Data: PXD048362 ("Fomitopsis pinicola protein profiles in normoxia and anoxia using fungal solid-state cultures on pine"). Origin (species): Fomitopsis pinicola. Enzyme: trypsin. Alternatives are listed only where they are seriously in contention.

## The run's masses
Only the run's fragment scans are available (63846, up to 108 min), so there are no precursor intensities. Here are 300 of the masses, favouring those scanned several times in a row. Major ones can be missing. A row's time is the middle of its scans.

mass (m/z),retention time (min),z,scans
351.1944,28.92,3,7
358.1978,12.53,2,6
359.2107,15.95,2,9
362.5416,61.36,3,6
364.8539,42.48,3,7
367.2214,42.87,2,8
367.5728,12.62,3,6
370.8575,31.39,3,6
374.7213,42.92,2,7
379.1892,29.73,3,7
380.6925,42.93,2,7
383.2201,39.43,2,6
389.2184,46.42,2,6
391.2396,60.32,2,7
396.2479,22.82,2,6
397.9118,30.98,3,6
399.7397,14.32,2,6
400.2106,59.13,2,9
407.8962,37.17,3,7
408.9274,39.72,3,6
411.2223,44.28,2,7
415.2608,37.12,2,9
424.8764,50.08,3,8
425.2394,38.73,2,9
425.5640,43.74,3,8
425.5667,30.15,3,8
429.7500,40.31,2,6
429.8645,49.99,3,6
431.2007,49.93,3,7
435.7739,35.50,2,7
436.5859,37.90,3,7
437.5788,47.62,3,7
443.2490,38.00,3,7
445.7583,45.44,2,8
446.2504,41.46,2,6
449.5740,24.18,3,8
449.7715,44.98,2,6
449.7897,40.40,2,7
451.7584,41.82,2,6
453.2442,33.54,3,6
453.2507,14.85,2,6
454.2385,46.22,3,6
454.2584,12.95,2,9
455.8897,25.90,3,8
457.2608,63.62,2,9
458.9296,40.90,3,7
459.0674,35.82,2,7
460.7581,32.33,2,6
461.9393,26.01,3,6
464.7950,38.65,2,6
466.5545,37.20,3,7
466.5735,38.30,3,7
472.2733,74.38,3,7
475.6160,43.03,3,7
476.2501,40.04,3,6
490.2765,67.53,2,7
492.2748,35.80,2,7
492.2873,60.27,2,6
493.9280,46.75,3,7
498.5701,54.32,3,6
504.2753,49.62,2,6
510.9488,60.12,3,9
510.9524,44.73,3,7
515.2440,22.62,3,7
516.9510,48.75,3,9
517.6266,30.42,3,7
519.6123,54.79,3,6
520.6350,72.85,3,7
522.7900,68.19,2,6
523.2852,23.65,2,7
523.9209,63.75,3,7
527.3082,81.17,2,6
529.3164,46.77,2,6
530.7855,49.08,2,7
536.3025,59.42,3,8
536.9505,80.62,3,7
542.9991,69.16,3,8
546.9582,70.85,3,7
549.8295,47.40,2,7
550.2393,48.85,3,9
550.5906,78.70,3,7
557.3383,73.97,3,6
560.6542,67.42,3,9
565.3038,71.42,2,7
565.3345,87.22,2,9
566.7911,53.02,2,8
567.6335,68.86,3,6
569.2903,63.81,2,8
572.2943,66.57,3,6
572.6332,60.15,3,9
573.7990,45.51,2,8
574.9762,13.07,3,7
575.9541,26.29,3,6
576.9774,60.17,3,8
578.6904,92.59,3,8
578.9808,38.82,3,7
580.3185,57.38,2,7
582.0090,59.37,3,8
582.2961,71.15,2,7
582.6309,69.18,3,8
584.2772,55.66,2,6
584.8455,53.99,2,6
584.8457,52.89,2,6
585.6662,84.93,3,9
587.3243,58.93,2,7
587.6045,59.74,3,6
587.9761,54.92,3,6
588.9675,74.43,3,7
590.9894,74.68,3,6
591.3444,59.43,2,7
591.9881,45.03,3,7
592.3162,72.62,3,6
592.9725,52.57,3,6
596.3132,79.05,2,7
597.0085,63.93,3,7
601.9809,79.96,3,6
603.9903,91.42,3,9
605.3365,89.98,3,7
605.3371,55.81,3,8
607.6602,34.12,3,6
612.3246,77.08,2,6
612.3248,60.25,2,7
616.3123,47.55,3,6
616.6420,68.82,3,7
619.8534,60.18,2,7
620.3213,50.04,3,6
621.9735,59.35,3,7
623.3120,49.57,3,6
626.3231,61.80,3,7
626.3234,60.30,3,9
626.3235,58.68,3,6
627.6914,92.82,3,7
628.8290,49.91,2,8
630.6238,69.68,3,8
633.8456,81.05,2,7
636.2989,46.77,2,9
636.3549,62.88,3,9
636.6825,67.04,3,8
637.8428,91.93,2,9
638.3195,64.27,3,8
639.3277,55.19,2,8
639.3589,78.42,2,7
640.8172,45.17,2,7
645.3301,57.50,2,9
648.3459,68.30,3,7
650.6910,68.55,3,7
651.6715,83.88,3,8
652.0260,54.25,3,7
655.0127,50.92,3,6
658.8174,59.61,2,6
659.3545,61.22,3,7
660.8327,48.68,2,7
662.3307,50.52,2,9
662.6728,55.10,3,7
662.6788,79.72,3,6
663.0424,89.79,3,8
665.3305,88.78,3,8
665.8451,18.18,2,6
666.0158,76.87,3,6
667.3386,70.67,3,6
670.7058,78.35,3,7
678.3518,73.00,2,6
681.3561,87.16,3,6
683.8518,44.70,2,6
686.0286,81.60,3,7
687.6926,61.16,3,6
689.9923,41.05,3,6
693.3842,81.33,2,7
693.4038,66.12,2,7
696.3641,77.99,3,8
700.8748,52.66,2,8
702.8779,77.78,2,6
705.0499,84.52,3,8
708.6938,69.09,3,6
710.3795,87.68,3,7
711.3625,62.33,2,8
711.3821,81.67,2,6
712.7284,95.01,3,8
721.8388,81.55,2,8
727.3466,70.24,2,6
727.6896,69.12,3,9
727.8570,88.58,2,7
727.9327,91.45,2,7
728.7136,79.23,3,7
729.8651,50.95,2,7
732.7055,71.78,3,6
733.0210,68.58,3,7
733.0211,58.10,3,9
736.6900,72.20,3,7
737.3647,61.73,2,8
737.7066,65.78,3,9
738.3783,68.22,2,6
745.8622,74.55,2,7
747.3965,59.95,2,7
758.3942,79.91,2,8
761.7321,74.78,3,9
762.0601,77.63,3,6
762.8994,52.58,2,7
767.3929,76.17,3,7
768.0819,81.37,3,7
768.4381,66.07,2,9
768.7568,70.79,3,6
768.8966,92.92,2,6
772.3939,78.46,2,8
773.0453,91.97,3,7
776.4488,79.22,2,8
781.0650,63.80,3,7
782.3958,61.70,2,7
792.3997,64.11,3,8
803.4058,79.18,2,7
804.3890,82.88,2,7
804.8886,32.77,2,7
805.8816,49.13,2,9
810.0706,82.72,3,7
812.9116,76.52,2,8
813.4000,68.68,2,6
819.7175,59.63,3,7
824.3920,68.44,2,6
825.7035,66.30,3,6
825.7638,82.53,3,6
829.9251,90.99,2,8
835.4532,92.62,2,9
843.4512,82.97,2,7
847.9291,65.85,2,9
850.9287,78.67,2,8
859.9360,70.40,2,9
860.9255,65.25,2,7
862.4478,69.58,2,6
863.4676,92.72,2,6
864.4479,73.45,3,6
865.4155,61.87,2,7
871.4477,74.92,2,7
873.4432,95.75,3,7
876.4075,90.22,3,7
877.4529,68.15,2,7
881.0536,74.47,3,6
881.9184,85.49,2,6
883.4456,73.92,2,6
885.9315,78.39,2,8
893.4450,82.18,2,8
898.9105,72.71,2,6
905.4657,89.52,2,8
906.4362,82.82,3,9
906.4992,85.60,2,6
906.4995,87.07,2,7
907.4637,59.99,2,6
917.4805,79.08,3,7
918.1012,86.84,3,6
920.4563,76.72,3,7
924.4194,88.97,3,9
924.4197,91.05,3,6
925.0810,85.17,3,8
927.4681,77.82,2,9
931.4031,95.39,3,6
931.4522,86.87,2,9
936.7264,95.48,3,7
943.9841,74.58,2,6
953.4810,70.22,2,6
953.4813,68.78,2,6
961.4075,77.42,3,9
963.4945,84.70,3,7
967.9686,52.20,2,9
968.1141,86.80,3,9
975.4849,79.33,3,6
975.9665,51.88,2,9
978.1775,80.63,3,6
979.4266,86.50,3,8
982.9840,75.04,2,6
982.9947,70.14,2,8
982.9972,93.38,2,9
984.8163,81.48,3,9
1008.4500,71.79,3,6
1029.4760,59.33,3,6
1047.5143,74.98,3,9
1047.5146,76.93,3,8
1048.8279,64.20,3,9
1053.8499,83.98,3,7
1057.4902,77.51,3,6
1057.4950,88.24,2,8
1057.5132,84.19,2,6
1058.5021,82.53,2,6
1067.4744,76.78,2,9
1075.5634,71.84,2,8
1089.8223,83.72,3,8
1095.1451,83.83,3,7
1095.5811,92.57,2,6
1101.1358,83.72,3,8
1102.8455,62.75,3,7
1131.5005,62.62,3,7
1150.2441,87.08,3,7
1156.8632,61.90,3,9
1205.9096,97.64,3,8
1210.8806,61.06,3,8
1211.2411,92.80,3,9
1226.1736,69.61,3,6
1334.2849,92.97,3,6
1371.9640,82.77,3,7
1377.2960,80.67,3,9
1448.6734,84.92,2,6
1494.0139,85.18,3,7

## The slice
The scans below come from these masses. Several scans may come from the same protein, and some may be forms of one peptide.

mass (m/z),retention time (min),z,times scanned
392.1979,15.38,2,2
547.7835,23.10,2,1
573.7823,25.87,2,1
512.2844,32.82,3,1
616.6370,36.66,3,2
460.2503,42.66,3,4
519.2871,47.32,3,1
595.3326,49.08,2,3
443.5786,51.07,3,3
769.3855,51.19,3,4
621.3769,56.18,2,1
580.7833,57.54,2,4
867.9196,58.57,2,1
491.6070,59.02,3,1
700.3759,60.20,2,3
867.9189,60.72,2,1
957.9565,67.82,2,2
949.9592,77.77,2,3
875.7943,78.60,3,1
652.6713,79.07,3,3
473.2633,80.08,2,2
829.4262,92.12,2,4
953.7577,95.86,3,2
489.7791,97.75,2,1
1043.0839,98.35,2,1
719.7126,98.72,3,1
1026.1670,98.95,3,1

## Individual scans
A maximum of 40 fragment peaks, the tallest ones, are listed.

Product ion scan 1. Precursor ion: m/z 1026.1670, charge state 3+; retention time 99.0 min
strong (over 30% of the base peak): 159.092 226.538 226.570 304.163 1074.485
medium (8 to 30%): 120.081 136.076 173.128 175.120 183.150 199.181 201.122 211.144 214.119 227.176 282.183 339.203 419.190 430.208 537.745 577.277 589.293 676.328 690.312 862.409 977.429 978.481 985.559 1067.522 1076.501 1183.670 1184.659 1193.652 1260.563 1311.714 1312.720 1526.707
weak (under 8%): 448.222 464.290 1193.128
Identified fragments: F immonium at 120.081; W immonium at 159.092; a2+ at 173.128; y1+ at 175.120; b2+ at 201.122; PLA internal at 282.183; y2+ at 304.163; y3+ at 419.190; b5-H2O+ at 464.290; y9++ at 537.745; y5+ at 589.293; y6+ at 676.328; y7+ at 862.409; y8+ at 977.429; y9+ at 1074.485; y10+ at 1260.563
Peptide call: SLPLASTLLSFSIEQDNWPDWSGIDER
Match confidence: 90%
From: Beta-glucuronidase C-terminal domain-containing protein (FOMPIDRAFT_115130, S8FN45, Fomitopsis schrenkii)

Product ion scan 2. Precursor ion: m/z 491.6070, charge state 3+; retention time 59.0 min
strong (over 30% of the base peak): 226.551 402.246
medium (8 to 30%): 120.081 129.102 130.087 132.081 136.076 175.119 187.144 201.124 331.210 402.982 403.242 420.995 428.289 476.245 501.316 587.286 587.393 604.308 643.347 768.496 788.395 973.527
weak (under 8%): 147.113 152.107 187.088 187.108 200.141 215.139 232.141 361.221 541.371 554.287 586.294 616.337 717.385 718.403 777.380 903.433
Identified fragments: y1+ at 175.119; b2+ at 200.141; y3+ at 361.221; y4+ at 476.245; y5-H2O+ at 586.294; y5-NH3+ at 587.286; y5+ at 604.308; b6+ at 643.347; y6+ at 717.385
Peptide call: AKDITNLLQDVSR
Match confidence: 99%
From: ENTH domain-containing protein (FOMPIDRAFT_1130602, S8F3H8, Fomitopsis schrenkii)
Probable second peptide in the scan: VKFVIVGDDVAVGR (3+, m/z 491.95): y2+ at 232.141; y3+ at 331.210; y4+ at 402.246; y5+ at 501.316; b5+ at 587.393; y8+ at 788.395

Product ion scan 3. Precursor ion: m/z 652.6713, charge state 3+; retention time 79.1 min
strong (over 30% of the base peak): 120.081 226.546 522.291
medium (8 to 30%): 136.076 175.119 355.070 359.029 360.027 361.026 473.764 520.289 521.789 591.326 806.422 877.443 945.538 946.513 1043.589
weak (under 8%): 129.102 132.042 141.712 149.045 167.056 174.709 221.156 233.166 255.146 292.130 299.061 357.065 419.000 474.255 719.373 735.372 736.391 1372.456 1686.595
Identified fragments: F immonium at 120.081; Y immonium at 136.076; y1+ at 175.119; y2-NH3+ at 255.146; b3+ at 292.130; y4+ at 520.289; y5+ at 591.326; y6+ at 719.373; y7+ at 806.422; y8+ at 877.443
Peptide call: YGAVTLQGAAFASQAFTPR
Match confidence: 90%
From: Beta-glucuronidase C-terminal domain-containing protein (FOMPIDRAFT_115130, S8FN45, Fomitopsis schrenkii)

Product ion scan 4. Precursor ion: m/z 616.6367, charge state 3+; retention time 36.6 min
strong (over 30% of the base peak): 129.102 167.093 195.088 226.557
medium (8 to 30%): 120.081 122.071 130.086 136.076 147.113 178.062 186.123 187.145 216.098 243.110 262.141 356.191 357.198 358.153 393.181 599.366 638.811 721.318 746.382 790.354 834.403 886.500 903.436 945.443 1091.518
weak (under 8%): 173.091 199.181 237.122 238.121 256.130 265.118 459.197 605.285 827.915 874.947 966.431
Identified fragments: y1-H2O+ at 129.102; y1-NH3+ at 130.086; Y immonium at 136.076; y1+ at 147.113; a2+ at 167.093; GK internal at 186.123; b2+ at 195.088; YT-CO internal at 237.122; y2+ at 262.141; YT internal at 265.118; b3+ at 358.153; y3+ at 393.181; b4+ at 459.197; y11++ at 638.811; y6+ at 721.318; y7+ at 834.403; y8-NH3+ at 945.443; y9+ at 1091.518
Peptide call: GHYTIGKEQIDNVMDK
Match confidence: 99%
From: Tubulin alpha chain (FOMPIDRAFT_1040363, S8EJU1, Fomitopsis schrenkii)

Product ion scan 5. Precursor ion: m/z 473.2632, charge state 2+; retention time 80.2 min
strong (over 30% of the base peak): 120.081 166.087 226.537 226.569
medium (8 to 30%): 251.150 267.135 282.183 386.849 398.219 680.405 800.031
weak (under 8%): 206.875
Identified fragments: F immonium at 120.081; y1+ at 166.087; b2+ at 251.150; y2+ at 267.135; PLA internal at 282.183; b3+ at 398.219
Peptide call: IHFPLATF
Match confidence: 99%
From: Tubulin alpha chain (FOMPIDRAFT_1040363, S8EJU1, Fomitopsis schrenkii)

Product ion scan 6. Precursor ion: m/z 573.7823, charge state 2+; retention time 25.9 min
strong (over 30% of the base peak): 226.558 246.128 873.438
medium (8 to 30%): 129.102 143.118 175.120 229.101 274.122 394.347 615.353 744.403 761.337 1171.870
Identified fragments: y1+ at 175.120; a2+ at 246.128; b2+ at 274.122; y6+ at 615.353; y7+ at 744.403; y8+ at 873.438
Peptide call: C[Carbamidomethyl]LEEAQGIAR
Match confidence: 90%
From: Zn(2)-C6 fungal-type domain-containing protein (FOMPIDRAFT_1034579, S8EPE8, Fomitopsis schrenkii)

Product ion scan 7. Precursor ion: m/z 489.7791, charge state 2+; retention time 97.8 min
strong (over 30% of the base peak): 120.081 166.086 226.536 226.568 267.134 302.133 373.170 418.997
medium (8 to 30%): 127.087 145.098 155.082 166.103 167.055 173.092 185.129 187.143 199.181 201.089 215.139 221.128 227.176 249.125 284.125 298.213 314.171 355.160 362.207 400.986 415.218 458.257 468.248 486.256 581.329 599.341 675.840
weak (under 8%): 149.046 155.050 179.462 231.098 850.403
Identified fragments: F immonium at 120.081; a2+ at 145.098; b2-H2O+ at 155.082; y1+ at 166.086; b2+ at 173.092; AI internal at 185.129; LT-CO internal at 187.143; IL-CO internal at 199.181; EA internal at 201.089; LT internal at 215.139; IL internal at 227.176; TE internal at 231.098; y2-H2O+ at 249.125; y2+ at 267.134; b3-H2O+ at 284.125; AIL internal at 298.213; b3+ at 302.133; EAI internal at 314.171; b4-H2O+ at 355.160; y3-H2O+ at 362.207; b4+ at 373.170; TEAI internal at 415.218; b5-H2O+ at 468.248; b5+ at 486.256; b6-H2O+ at 581.329; b6+ at 599.341
Peptide call: ATEAILLTF
Match confidence: 99%
From: Beta-glucuronidase C-terminal domain-containing protein (FOMPIDRAFT_115130, S8FN45, Fomitopsis schrenkii)

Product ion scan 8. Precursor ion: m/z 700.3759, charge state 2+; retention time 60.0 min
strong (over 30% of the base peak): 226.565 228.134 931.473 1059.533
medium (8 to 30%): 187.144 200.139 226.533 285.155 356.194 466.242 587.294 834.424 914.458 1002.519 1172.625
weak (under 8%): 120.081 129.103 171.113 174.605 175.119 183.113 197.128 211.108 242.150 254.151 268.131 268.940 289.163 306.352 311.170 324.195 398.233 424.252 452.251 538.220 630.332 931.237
Identified fragments: F immonium at 120.081; IG internal at 171.113; y1+ at 175.119; a2+ at 200.139; b2-NH3+ at 211.108; b2+ at 228.134; IGA internal at 242.150; NIG internal at 285.155; y2+ at 289.163; b3-NH3+ at 324.195; NIGA internal at 356.194; b5-NH3+ at 452.251; y8++ at 466.242; y5+ at 630.332; y7+ at 834.424; y8-NH3+ at 914.458; y8+ at 931.473; y9+ at 1002.519; y10+ at 1059.533; y11+ at 1172.625
Peptide call: LNIGAPGFNNLNR
Match confidence: 99%
From: Tubulin alpha chain (FOMPIDRAFT_1040363, S8EJU1, Fomitopsis schrenkii)

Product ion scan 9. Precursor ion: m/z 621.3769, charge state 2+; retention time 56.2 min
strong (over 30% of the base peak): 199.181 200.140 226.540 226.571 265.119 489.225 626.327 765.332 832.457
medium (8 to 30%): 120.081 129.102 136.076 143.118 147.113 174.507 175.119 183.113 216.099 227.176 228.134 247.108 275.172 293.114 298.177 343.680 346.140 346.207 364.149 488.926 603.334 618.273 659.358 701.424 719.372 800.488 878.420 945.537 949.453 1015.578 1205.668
Identified fragments: y1-H2O+ at 129.102; y1+ at 147.113; a2+ at 199.181; b2+ at 227.176; y2+ at 275.172; y3+ at 346.207; y6+ at 701.424; y7+ at 800.488; y9+ at 1015.578
Peptide call: LISQVELIAQK
Match confidence: 99%
From: Zn(2)-C6 fungal-type domain-containing protein (FOMPIDRAFT_1034579, S8EPE8, Fomitopsis schrenkii)
Probable second peptide in the scan: EYALFEPGC[Carbamidomethyl]R (2+, m/z 621.28): y1+ at 175.119; b2+ at 293.114; b3+ at 364.149; y4+ at 489.225; y6+ at 765.332; y7+ at 878.420; y8+ at 949.453

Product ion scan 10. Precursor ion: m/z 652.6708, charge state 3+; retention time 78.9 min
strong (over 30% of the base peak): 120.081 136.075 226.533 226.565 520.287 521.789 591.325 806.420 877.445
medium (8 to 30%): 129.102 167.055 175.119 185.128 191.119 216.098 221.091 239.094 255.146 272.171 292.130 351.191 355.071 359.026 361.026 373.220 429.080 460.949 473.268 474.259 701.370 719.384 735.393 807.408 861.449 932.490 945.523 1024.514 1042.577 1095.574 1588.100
Same precursor as scan 3 and at about the same time. Recurring here: scan 3's b3+, y1+, y4+, y5+, y6+, y7+ and y8+.
Identified fragments: F immonium at 120.081; Y immonium at 136.075; y1+ at 175.119; SQ internal at 216.098; b2+ at 221.091; y2-NH3+ at 255.146; y2+ at 272.171; b3+ at 292.130; y6-H2O++ at 351.191; y3+ at 373.220; y4+ at 520.287; y5+ at 591.325; y6-H2O+ at 701.370; y6+ at 719.384; y7+ at 806.420; b9+ at 861.449; y8+ at 877.445; b10+ at 932.490; y9+ at 1024.514; y10+ at 1095.574
Peptide call: YGAVTLQGAAFASQAFTPR
Match confidence: 99%
From: Beta-glucuronidase C-terminal domain-containing protein (FOMPIDRAFT_115130, S8FN45, Fomitopsis schrenkii)

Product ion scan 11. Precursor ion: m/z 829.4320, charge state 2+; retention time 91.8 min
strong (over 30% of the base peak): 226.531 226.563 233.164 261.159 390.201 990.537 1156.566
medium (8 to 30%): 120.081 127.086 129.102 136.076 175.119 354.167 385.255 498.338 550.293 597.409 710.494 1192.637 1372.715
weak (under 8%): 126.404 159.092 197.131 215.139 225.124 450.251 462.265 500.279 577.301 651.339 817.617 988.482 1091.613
Identified fragments: W immonium at 159.092; y1+ at 175.119; y3+ at 385.255; y4+ at 498.338; y5+ at 597.409; y6+ at 710.494; y11+ at 1372.715
Peptide call: VWC[Carbamidomethyl]DNC[Carbamidomethyl]LLVLPLR
Match confidence: 90%
From: Uncharacterized protein (FOMPIDRAFT_1022439, S8EJJ5, Fomitopsis schrenkii)
Probable second peptide in the scan: FLEIPAFYTDVSTR (2+, m/z 829.93): b2+ at 261.159; b3+ at 390.201; y4+ at 462.265; y8+ at 988.482; y10+ at 1156.566

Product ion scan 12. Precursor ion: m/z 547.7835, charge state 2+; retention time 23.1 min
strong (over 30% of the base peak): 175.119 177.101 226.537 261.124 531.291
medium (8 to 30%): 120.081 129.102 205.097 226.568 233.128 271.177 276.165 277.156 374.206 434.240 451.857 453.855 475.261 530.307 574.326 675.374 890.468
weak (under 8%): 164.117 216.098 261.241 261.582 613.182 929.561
Identified fragments: F immonium at 120.081; y1+ at 175.119; a2+ at 177.101; b2+ at 205.097; y2+ at 276.165; y4+ at 475.261; y5+ at 574.326; y6+ at 675.374; y8+ at 890.468
Peptide call: GFNTTVQATR
Match confidence: 99%
From: BAR domain-containing protein (FOMPIDRAFT_1026260, S8EXK5, Fomitopsis schrenkii)

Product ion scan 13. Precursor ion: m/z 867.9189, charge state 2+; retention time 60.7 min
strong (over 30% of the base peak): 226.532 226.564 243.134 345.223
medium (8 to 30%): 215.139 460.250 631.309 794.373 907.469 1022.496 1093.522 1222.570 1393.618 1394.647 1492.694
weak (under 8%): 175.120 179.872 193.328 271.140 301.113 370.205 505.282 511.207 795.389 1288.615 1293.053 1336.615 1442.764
Identified fragments: y1+ at 175.120; a2+ at 215.139; b2+ at 243.134; VGN internal at 271.140; GNE internal at 301.113; y3+ at 345.223; y4+ at 460.250; y6+ at 631.309; y7+ at 794.373; y8+ at 907.469; y9+ at 1022.496; y10+ at 1093.522; y11+ at 1222.570; y12+ at 1336.615; y13+ at 1393.618; y14+ at 1492.694
Peptide call: IEVGNEADLYGNN[Deamidated]GLR
Match confidence: 99%
From: Beta-glucuronidase C-terminal domain-containing protein (FOMPIDRAFT_115130, S8FN45, Fomitopsis schrenkii)

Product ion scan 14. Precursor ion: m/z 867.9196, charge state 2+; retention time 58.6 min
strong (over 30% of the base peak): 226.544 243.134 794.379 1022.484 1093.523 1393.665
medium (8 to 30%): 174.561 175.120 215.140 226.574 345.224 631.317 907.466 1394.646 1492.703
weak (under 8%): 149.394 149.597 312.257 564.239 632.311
Same precursor as scan 13, but 2 min earlier. Shared peaks include scan 13's y1+, y3+, y6+, y7+, y8+, y9+, y10+ and y14+.
Identified fragments: y1+ at 175.120; a2+ at 215.140; b2+ at 243.134; y3+ at 345.224; y6+ at 631.317; y7+ at 794.379; y8+ at 907.466; y9+ at 1022.484; y10+ at 1093.523; y14+ at 1492.703
Peptide call: IEVGNEADLYGNN[Deamidated]GLR
Match confidence: 95%
From: Beta-glucuronidase C-terminal domain-containing protein (FOMPIDRAFT_115130, S8FN45, Fomitopsis schrenkii)

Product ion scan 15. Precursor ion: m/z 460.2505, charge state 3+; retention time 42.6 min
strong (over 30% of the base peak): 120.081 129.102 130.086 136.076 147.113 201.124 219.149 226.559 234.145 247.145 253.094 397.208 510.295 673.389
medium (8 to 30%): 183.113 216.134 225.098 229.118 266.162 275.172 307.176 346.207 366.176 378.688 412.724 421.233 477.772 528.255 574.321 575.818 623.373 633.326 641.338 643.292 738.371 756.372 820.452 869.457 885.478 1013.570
Identified fragments: F immonium at 120.081; y1-H2O+ at 129.102; y1-NH3+ at 130.086; Y immonium at 136.076; y1+ at 147.113; a2+ at 201.124; y2-H2O+ at 216.134; DH-CO internal at 225.098; b2+ at 229.118; y2+ at 234.145; DH internal at 253.094; HK internal at 266.162; b3+ at 366.176; b6++ at 378.688; y3+ at 397.208; y4+ at 510.295; DHKF internal at 528.255; y9++ at 575.818; y5+ at 623.373; y10++ at 633.326; b5+ at 641.338; b6-H2O+ at 738.371; b6+ at 756.372; b7+ at 869.457; y7+ at 885.478; y8+ at 1013.570
Peptide call: LDHKFDLLYSK
Match confidence: 99%
From: Tubulin alpha chain (FOMPIDRAFT_1040363, S8EJU1, Fomitopsis schrenkii)
Probable second peptide in the scan: VFVDLAQK (2+, m/z 460.27): b2+ at 247.145; y2+ at 275.172; y3+ at 346.207; b5+ at 574.321; y6+ at 673.389; y7+ at 820.452

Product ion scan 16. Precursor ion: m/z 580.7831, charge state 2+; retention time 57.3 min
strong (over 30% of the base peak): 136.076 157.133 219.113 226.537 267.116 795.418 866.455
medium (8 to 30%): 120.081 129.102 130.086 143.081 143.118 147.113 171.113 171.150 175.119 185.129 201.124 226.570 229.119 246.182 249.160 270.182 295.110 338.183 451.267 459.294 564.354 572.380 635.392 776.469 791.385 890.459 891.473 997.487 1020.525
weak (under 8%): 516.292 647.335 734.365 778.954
Identified fragments: Y immonium at 136.076; AL-CO internal at 157.133; y1+ at 175.119; AL internal at 185.129; a2+ at 267.116; b2+ at 295.110; y2+ at 338.183; y3+ at 451.267; y4+ at 564.354; y5+ at 635.392; y6+ at 795.418; y7+ at 866.455; y8+ at 997.487
Peptide call: YMAC[Carbamidomethyl]ALLYR
Match confidence: 99%
From: Tubulin alpha chain (FOMPIDRAFT_1040363, S8EJU1, Fomitopsis schrenkii)

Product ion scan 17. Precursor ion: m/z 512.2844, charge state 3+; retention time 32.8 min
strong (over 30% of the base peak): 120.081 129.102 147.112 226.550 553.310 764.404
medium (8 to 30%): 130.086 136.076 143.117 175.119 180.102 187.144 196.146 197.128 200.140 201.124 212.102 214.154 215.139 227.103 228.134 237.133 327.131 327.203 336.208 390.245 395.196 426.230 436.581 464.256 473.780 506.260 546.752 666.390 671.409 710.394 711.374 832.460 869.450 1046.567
Against scan 15, the neutral mass is about 156.10 Da heavier. Recurring here: scan 15's b7+. Shifted by that mass, divided by the ion's charge: scan 15's y2+ to 390.245 (y3+ here), y3+ to 553.310 (y4+ here), y4+ to 666.390 (y5+ here), y10++ to 711.374 (y11++ here).
Identified fragments: F immonium at 120.081; Y immonium at 136.076; y1+ at 175.119; a2+ at 201.124; y3+ at 390.245; b7-H2O++ at 426.230; y4+ at 553.310; y5+ at 666.390; y11++ at 711.374; b7+ at 869.450
Peptide call: LDHKFDLLYSKR
Match confidence: 90%
From: Tubulin alpha chain (FOMPIDRAFT_1040363, S8EJU1, Fomitopsis schrenkii)

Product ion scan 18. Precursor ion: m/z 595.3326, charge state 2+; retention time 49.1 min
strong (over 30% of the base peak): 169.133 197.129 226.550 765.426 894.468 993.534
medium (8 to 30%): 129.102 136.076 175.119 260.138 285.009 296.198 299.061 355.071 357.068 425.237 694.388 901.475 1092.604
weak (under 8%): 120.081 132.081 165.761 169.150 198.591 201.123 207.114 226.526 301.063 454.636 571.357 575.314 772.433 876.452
Identified fragments: Y immonium at 136.076; a2+ at 169.133; y1+ at 175.119; b2+ at 197.129; b3+ at 296.198; b4+ at 425.237; y6+ at 694.388; y7+ at 765.426; y8-H2O+ at 876.452; y8+ at 894.468; y9+ at 993.534; y10+ at 1092.604
Peptide call: PVVEAVGIYSR
Match confidence: 99%
From: Beta-glucuronidase C-terminal domain-containing protein (FOMPIDRAFT_115130, S8FN45, Fomitopsis schrenkii)

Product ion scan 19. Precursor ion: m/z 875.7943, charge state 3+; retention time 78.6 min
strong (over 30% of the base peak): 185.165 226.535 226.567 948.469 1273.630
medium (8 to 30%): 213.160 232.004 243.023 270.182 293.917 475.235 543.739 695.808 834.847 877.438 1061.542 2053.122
Identified fragments: a2+ at 185.165; b2+ at 213.160; b3+ at 270.182; y7+ at 948.469; y8+ at 1061.542; y10+ at 1273.630
Peptide call: VIGVTPLNGEGITTPDLPYYNVHR
Match confidence: 60%
From: FAD/NAD-binding domain-containing protein (FOMPIDRAFT_58202, S8FF14, Fomitopsis schrenkii), if the peptide is right

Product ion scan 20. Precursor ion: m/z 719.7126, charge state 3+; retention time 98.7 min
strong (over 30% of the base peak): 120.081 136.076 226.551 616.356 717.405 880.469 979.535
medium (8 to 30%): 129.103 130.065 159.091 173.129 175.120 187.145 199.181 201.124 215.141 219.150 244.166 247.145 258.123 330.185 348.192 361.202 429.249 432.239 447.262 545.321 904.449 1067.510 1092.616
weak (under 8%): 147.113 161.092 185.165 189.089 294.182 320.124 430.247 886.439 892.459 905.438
Identified fragments: y1+ at 175.120; y16++ at 979.535
Peptide call: QAALAQERQRALQM[Oxidation]ELER
Match confidence: 30%
From: BAG domain-containing protein (FOMPIDRAFT_1024453, S8FBA5, Fomitopsis schrenkii), if the peptide is right

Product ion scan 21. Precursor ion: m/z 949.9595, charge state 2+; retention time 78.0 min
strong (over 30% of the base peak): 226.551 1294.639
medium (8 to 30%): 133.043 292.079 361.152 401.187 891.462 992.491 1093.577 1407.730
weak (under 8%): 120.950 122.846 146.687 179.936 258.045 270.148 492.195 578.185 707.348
Identified fragments: C(cam) immonium at 133.043; b3+ at 361.152; b4+ at 492.195; y6+ at 707.348; y8+ at 891.462; y10+ at 1093.577; y12+ at 1294.639; y13+ at 1407.730
Peptide call: SLC[Carbamidomethyl]MLSNTTAISTAWSR
Match confidence: 90%
From: Tubulin alpha chain (FOMPIDRAFT_1040363, S8EJU1, Fomitopsis schrenkii)

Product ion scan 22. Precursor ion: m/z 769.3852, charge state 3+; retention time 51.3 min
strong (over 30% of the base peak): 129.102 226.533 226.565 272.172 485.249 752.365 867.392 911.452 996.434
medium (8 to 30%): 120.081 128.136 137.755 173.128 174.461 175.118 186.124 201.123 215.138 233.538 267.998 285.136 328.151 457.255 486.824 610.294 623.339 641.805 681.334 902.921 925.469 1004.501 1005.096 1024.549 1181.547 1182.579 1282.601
Identified fragments: F immonium at 120.081; a2+ at 173.128; y1+ at 175.118; GK internal at 186.124; b2+ at 201.123; TL internal at 215.138; FH internal at 285.136; PET internal at 328.151; a4+ at 457.255; b4+ at 485.249; y5+ at 610.294; y12++ at 641.805; y6+ at 681.334; y7+ at 752.365; y8+ at 867.392; y17++ at 911.452; b8+ at 925.469; y9+ at 996.434; b9+ at 1024.549; y11+ at 1181.547; y12+ at 1282.601
Peptide call: SLFHPETLVTGKEDAASNYAR
Match confidence: 99%
From: Tubulin alpha chain (FOMPIDRAFT_1040363, S8EJU1, Fomitopsis schrenkii)

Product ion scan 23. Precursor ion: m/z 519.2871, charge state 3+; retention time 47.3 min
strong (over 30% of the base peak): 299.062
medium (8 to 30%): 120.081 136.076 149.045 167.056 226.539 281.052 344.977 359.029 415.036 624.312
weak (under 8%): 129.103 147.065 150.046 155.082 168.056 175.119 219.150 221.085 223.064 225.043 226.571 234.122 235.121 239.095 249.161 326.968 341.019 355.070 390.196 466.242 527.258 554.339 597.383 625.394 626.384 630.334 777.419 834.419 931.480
Compared with scan 8, this peptide measures about 156.10 Da heavier. Shared peaks include scan 8's y1+, y5+, y7+, y8+ and y8++.
Identified fragments: F immonium at 120.081; y1+ at 175.119; b4++ at 249.161; y8++ at 466.242; b5+ at 554.339; y5+ at 630.334; y7+ at 834.419; y8+ at 931.480
Peptide call: RLNIGAPGFNNLNR
Match confidence: 90%
From: Tubulin alpha chain (FOMPIDRAFT_1040363, S8EJU1, Fomitopsis schrenkii)

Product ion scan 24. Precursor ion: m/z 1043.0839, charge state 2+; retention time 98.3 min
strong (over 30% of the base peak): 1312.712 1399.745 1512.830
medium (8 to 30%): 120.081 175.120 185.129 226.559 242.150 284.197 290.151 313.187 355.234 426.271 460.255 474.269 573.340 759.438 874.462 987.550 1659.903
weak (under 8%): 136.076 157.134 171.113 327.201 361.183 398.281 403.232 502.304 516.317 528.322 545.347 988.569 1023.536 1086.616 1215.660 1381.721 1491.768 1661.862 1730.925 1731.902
Identified fragments: F immonium at 120.081; a2+ at 157.134; VA internal at 171.113; y1+ at 175.120; b2+ at 185.129; VAA internal at 242.150; b3+ at 284.197; AAF internal at 290.151; b4+ at 355.234; AAFL internal at 403.232; b5+ at 426.271; y4+ at 516.317; a6+ at 545.347; b6+ at 573.340; y7+ at 759.438; y8+ at 874.462; y9+ at 987.550; y10+ at 1086.616; y11+ at 1215.660; y12+ at 1312.712; y13+ at 1399.745; y14+ at 1512.830; y15+ at 1659.903; y16+ at 1730.925
Peptide call: AIVAAFLSPEVIDSGVVLER
Match confidence: 99%
From: Beta-glucuronidase C-terminal domain-containing protein (FOMPIDRAFT_115130, S8FN45, Fomitopsis schrenkii)

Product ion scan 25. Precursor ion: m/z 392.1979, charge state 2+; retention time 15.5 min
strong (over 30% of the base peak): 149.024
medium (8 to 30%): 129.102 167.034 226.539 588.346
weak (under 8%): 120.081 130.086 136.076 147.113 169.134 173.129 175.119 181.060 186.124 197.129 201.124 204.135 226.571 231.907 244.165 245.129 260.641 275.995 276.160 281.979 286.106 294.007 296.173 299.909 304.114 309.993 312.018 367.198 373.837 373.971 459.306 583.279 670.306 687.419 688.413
Identified fragments: y1-H2O+ at 129.102; y1-NH3+ at 130.086; Y immonium at 136.076; y1+ at 147.113; a2+ at 173.129; y2-H2O+ at 186.124; b2+ at 201.124; y2+ at 204.135; y3+ at 367.198; y5+ at 583.279; y6+ at 670.306
Peptide call: LSTDYGK
Match confidence: 90%
From: Tubulin alpha chain (FOMPIDRAFT_1040363, S8EJU1, Fomitopsis schrenkii)

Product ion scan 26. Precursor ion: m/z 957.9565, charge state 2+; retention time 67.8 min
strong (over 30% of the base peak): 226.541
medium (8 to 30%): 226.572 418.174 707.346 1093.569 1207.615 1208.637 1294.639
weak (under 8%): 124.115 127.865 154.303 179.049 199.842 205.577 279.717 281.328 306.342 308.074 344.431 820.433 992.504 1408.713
Compared with scan 21, this peptide measures about 15.99 Da heavier. Shared peaks include that scan's y6+, y10+ and y12+.
Identified fragments: y6+ at 707.346; y7+ at 820.433; y9+ at 992.504; y10+ at 1093.569; y11+ at 1207.615; y12+ at 1294.639
Peptide call: SLC[Carbamidomethyl]M[Oxidation]LSNTTAISTAWSR
Match confidence: 90%
From: Tubulin alpha chain (FOMPIDRAFT_1040363, S8EJU1, Fomitopsis schrenkii)

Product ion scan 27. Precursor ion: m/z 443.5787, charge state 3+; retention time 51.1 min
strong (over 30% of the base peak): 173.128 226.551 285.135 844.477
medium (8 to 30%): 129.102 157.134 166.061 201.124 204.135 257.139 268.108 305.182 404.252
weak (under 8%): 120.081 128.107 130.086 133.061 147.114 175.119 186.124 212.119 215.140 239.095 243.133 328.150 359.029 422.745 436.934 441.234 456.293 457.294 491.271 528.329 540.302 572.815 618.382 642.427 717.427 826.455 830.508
Against scan 22, this peptide measures about 977.42 Da lighter. Shared peaks include scan 22's b2+. Moved by the same mass, divided by the ion's charge: scan 22's y11+ to 204.135 (y2+ here), y12+ to 305.182 (y3+ here), y17++ to 422.745 (y8++ here).
Identified fragments: F immonium at 120.081; y1-H2O+ at 129.102; y1-NH3+ at 130.086; y1+ at 147.114; a2+ at 173.128; y2-H2O+ at 186.124; b2+ at 201.124; y2+ at 204.135; TL internal at 215.140; b4++ at 243.133; FH-CO internal at 257.139; FH internal at 285.135; y3+ at 305.182; PET internal at 328.150; y4+ at 404.252; y8++ at 422.745; PETL internal at 441.234; y9++ at 491.271; PETLV internal at 540.302; y6+ at 618.382; y8-H2O+ at 826.455; y8+ at 844.477
Peptide call: SLFHPETLVTGK
Match confidence: 99%
From: Tubulin alpha chain (FOMPIDRAFT_1040363, S8EJU1, Fomitopsis schrenkii)

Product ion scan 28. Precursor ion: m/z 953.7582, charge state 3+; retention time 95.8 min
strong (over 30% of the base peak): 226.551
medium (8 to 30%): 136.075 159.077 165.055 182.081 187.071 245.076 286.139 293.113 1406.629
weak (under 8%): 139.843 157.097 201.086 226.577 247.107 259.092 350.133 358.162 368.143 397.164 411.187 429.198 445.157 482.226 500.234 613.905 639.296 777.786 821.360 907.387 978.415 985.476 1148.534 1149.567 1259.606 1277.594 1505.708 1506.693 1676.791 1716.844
Identified fragments: Y immonium at 136.075; y1+ at 182.081; b2+ at 245.076; EVG internal at 286.139; y2-H2O+ at 293.113; y3-H2O+ at 350.133; b3+ at 358.162; y3+ at 368.143; b4-H2O+ at 411.187; b4+ at 429.198; DAEE internal at 445.157; b5-H2O+ at 482.226; b5+ at 500.234; b11++ at 639.296; b9+ at 985.476; b10+ at 1148.534; b11+ at 1277.594; b12+ at 1406.629; b13+ at 1505.708
Peptide call: EDLAALEKDYEEVGIDSADAEEVGEY
Match confidence: 90%
From: Tubulin alpha chain (FOMPIDRAFT_1040363, S8EJU1, Fomitopsis schrenkii)

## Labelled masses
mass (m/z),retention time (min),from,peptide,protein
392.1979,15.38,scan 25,LSTDYGK,Tubulin alpha chain (S8EJU1)
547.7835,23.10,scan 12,GFNTTVQATR,BAR domain-containing protein (S8EXK5)
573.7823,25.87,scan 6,C[Carbamidomethyl]LEEAQGIAR,Zn(2)-C6 fungal-type domain-containing protein (S8EPE8)
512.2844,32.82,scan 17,LDHKFDLLYSKR,Tubulin alpha chain (S8EJU1)
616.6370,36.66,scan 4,GHYTIGKEQIDNVMDK,Tubulin alpha chain (S8EJU1)
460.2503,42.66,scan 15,LDHKFDLLYSK,Tubulin alpha chain (S8EJU1)
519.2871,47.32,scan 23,RLNIGAPGFNNLNR,Tubulin alpha chain (S8EJU1)
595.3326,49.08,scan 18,PVVEAVGIYSR,Beta-glucuronidase C-terminal domain-containing protein (S8FN45)
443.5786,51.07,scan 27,SLFHPETLVTGK,Tubulin alpha chain (S8EJU1)
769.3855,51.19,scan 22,SLFHPETLVTGKEDAASNYAR,Tubulin alpha chain (S8EJU1)
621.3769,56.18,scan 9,LISQVELIAQK,Zn(2)-C6 fungal-type domain-containing protein (S8EPE8)
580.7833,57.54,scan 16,YMAC[Carbamidomethyl]ALLYR,Tubulin alpha chain (S8EJU1)
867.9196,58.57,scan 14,IEVGNEADLYGNN[Deamidated]GLR,Beta-glucuronidase C-terminal domain-containing protein (S8FN45)
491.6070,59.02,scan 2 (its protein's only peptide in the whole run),AKDITNLLQDVSR,ENTH domain-containing protein (S8F3H8) (rests on one peptide)
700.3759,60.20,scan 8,LNIGAPGFNNLNR,Tubulin alpha chain (S8EJU1)
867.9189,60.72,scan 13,IEVGNEADLYGNN[Deamidated]GLR,Beta-glucuronidase C-terminal domain-containing protein (S8FN45)
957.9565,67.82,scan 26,SLC[Carbamidomethyl]M[Oxidation]LSNTTAISTAWSR,Tubulin alpha chain (S8EJU1)
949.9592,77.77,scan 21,SLC[Carbamidomethyl]MLSNTTAISTAWSR,Tubulin alpha chain (S8EJU1)
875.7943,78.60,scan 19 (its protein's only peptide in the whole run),VIGVTPLNGEGITTPDLPYYNVHR (uncertain),"FAD/NAD-binding domain-containing protein (S8FF14), if the peptide is right (rests on one peptide)"
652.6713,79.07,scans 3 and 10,YGAVTLQGAAFASQAFTPR,Beta-glucuronidase C-terminal domain-containing protein (S8FN45)
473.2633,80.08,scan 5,IHFPLATF,Tubulin alpha chain (S8EJU1)
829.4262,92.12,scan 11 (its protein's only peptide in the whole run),VWC[Carbamidomethyl]DNC[Carbamidomethyl]LLVLPLR,Uncharacterized protein (S8EJJ5) (rests on one peptide)
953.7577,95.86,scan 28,EDLAALEKDYEEVGIDSADAEEVGEY,Tubulin alpha chain (S8EJU1)
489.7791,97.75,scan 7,ATEAILLTF,Beta-glucuronidase C-terminal domain-containing protein (S8FN45)
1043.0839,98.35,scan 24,AIVAAFLSPEVIDSGVVLER,Beta-glucuronidase C-terminal domain-containing protein (S8FN45)
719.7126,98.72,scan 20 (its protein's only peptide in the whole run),QAALAQERQRALQM[Oxidation]ELER (only a guess),"BAG domain-containing protein (S8FBA5), if the peptide is right (rests on one peptide)"
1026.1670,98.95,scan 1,SLPLASTLLSFSIEQDNWPDWSGIDER,Beta-glucuronidase C-terminal domain-containing protein (S8FN45)

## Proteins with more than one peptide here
- Scans 1, 3, 7, 10, 13, 14, 18 and 24: 6 peptides of Beta-glucuronidase C-terminal domain-containing protein (FOMPIDRAFT_115130, S8FN45, Fomitopsis schrenkii). These scans cover residues 35-61, 159-194, 214-243 and 517-525 of its 525 residues.
- Scans 4, 5, 8, 15, 16, 17, 21, 22, 23, 25, 26, 27 and 28: 12 peptides of Tubulin alpha chain (FOMPIDRAFT_1040363, S8EJU1, Fomitopsis schrenkii). These scans cover residues 82-118, 154-160, 213-226, 262-269, 309-317, 371-399 and 420-445 of its 445 residues.
- Scans 6 and 9: 2 peptides of Zn(2)-C6 fungal-type domain-containing protein (FOMPIDRAFT_1034579, S8EPE8, Fomitopsis schrenkii). These scans cover residues 345-354 and 472-482 of its 761 residues.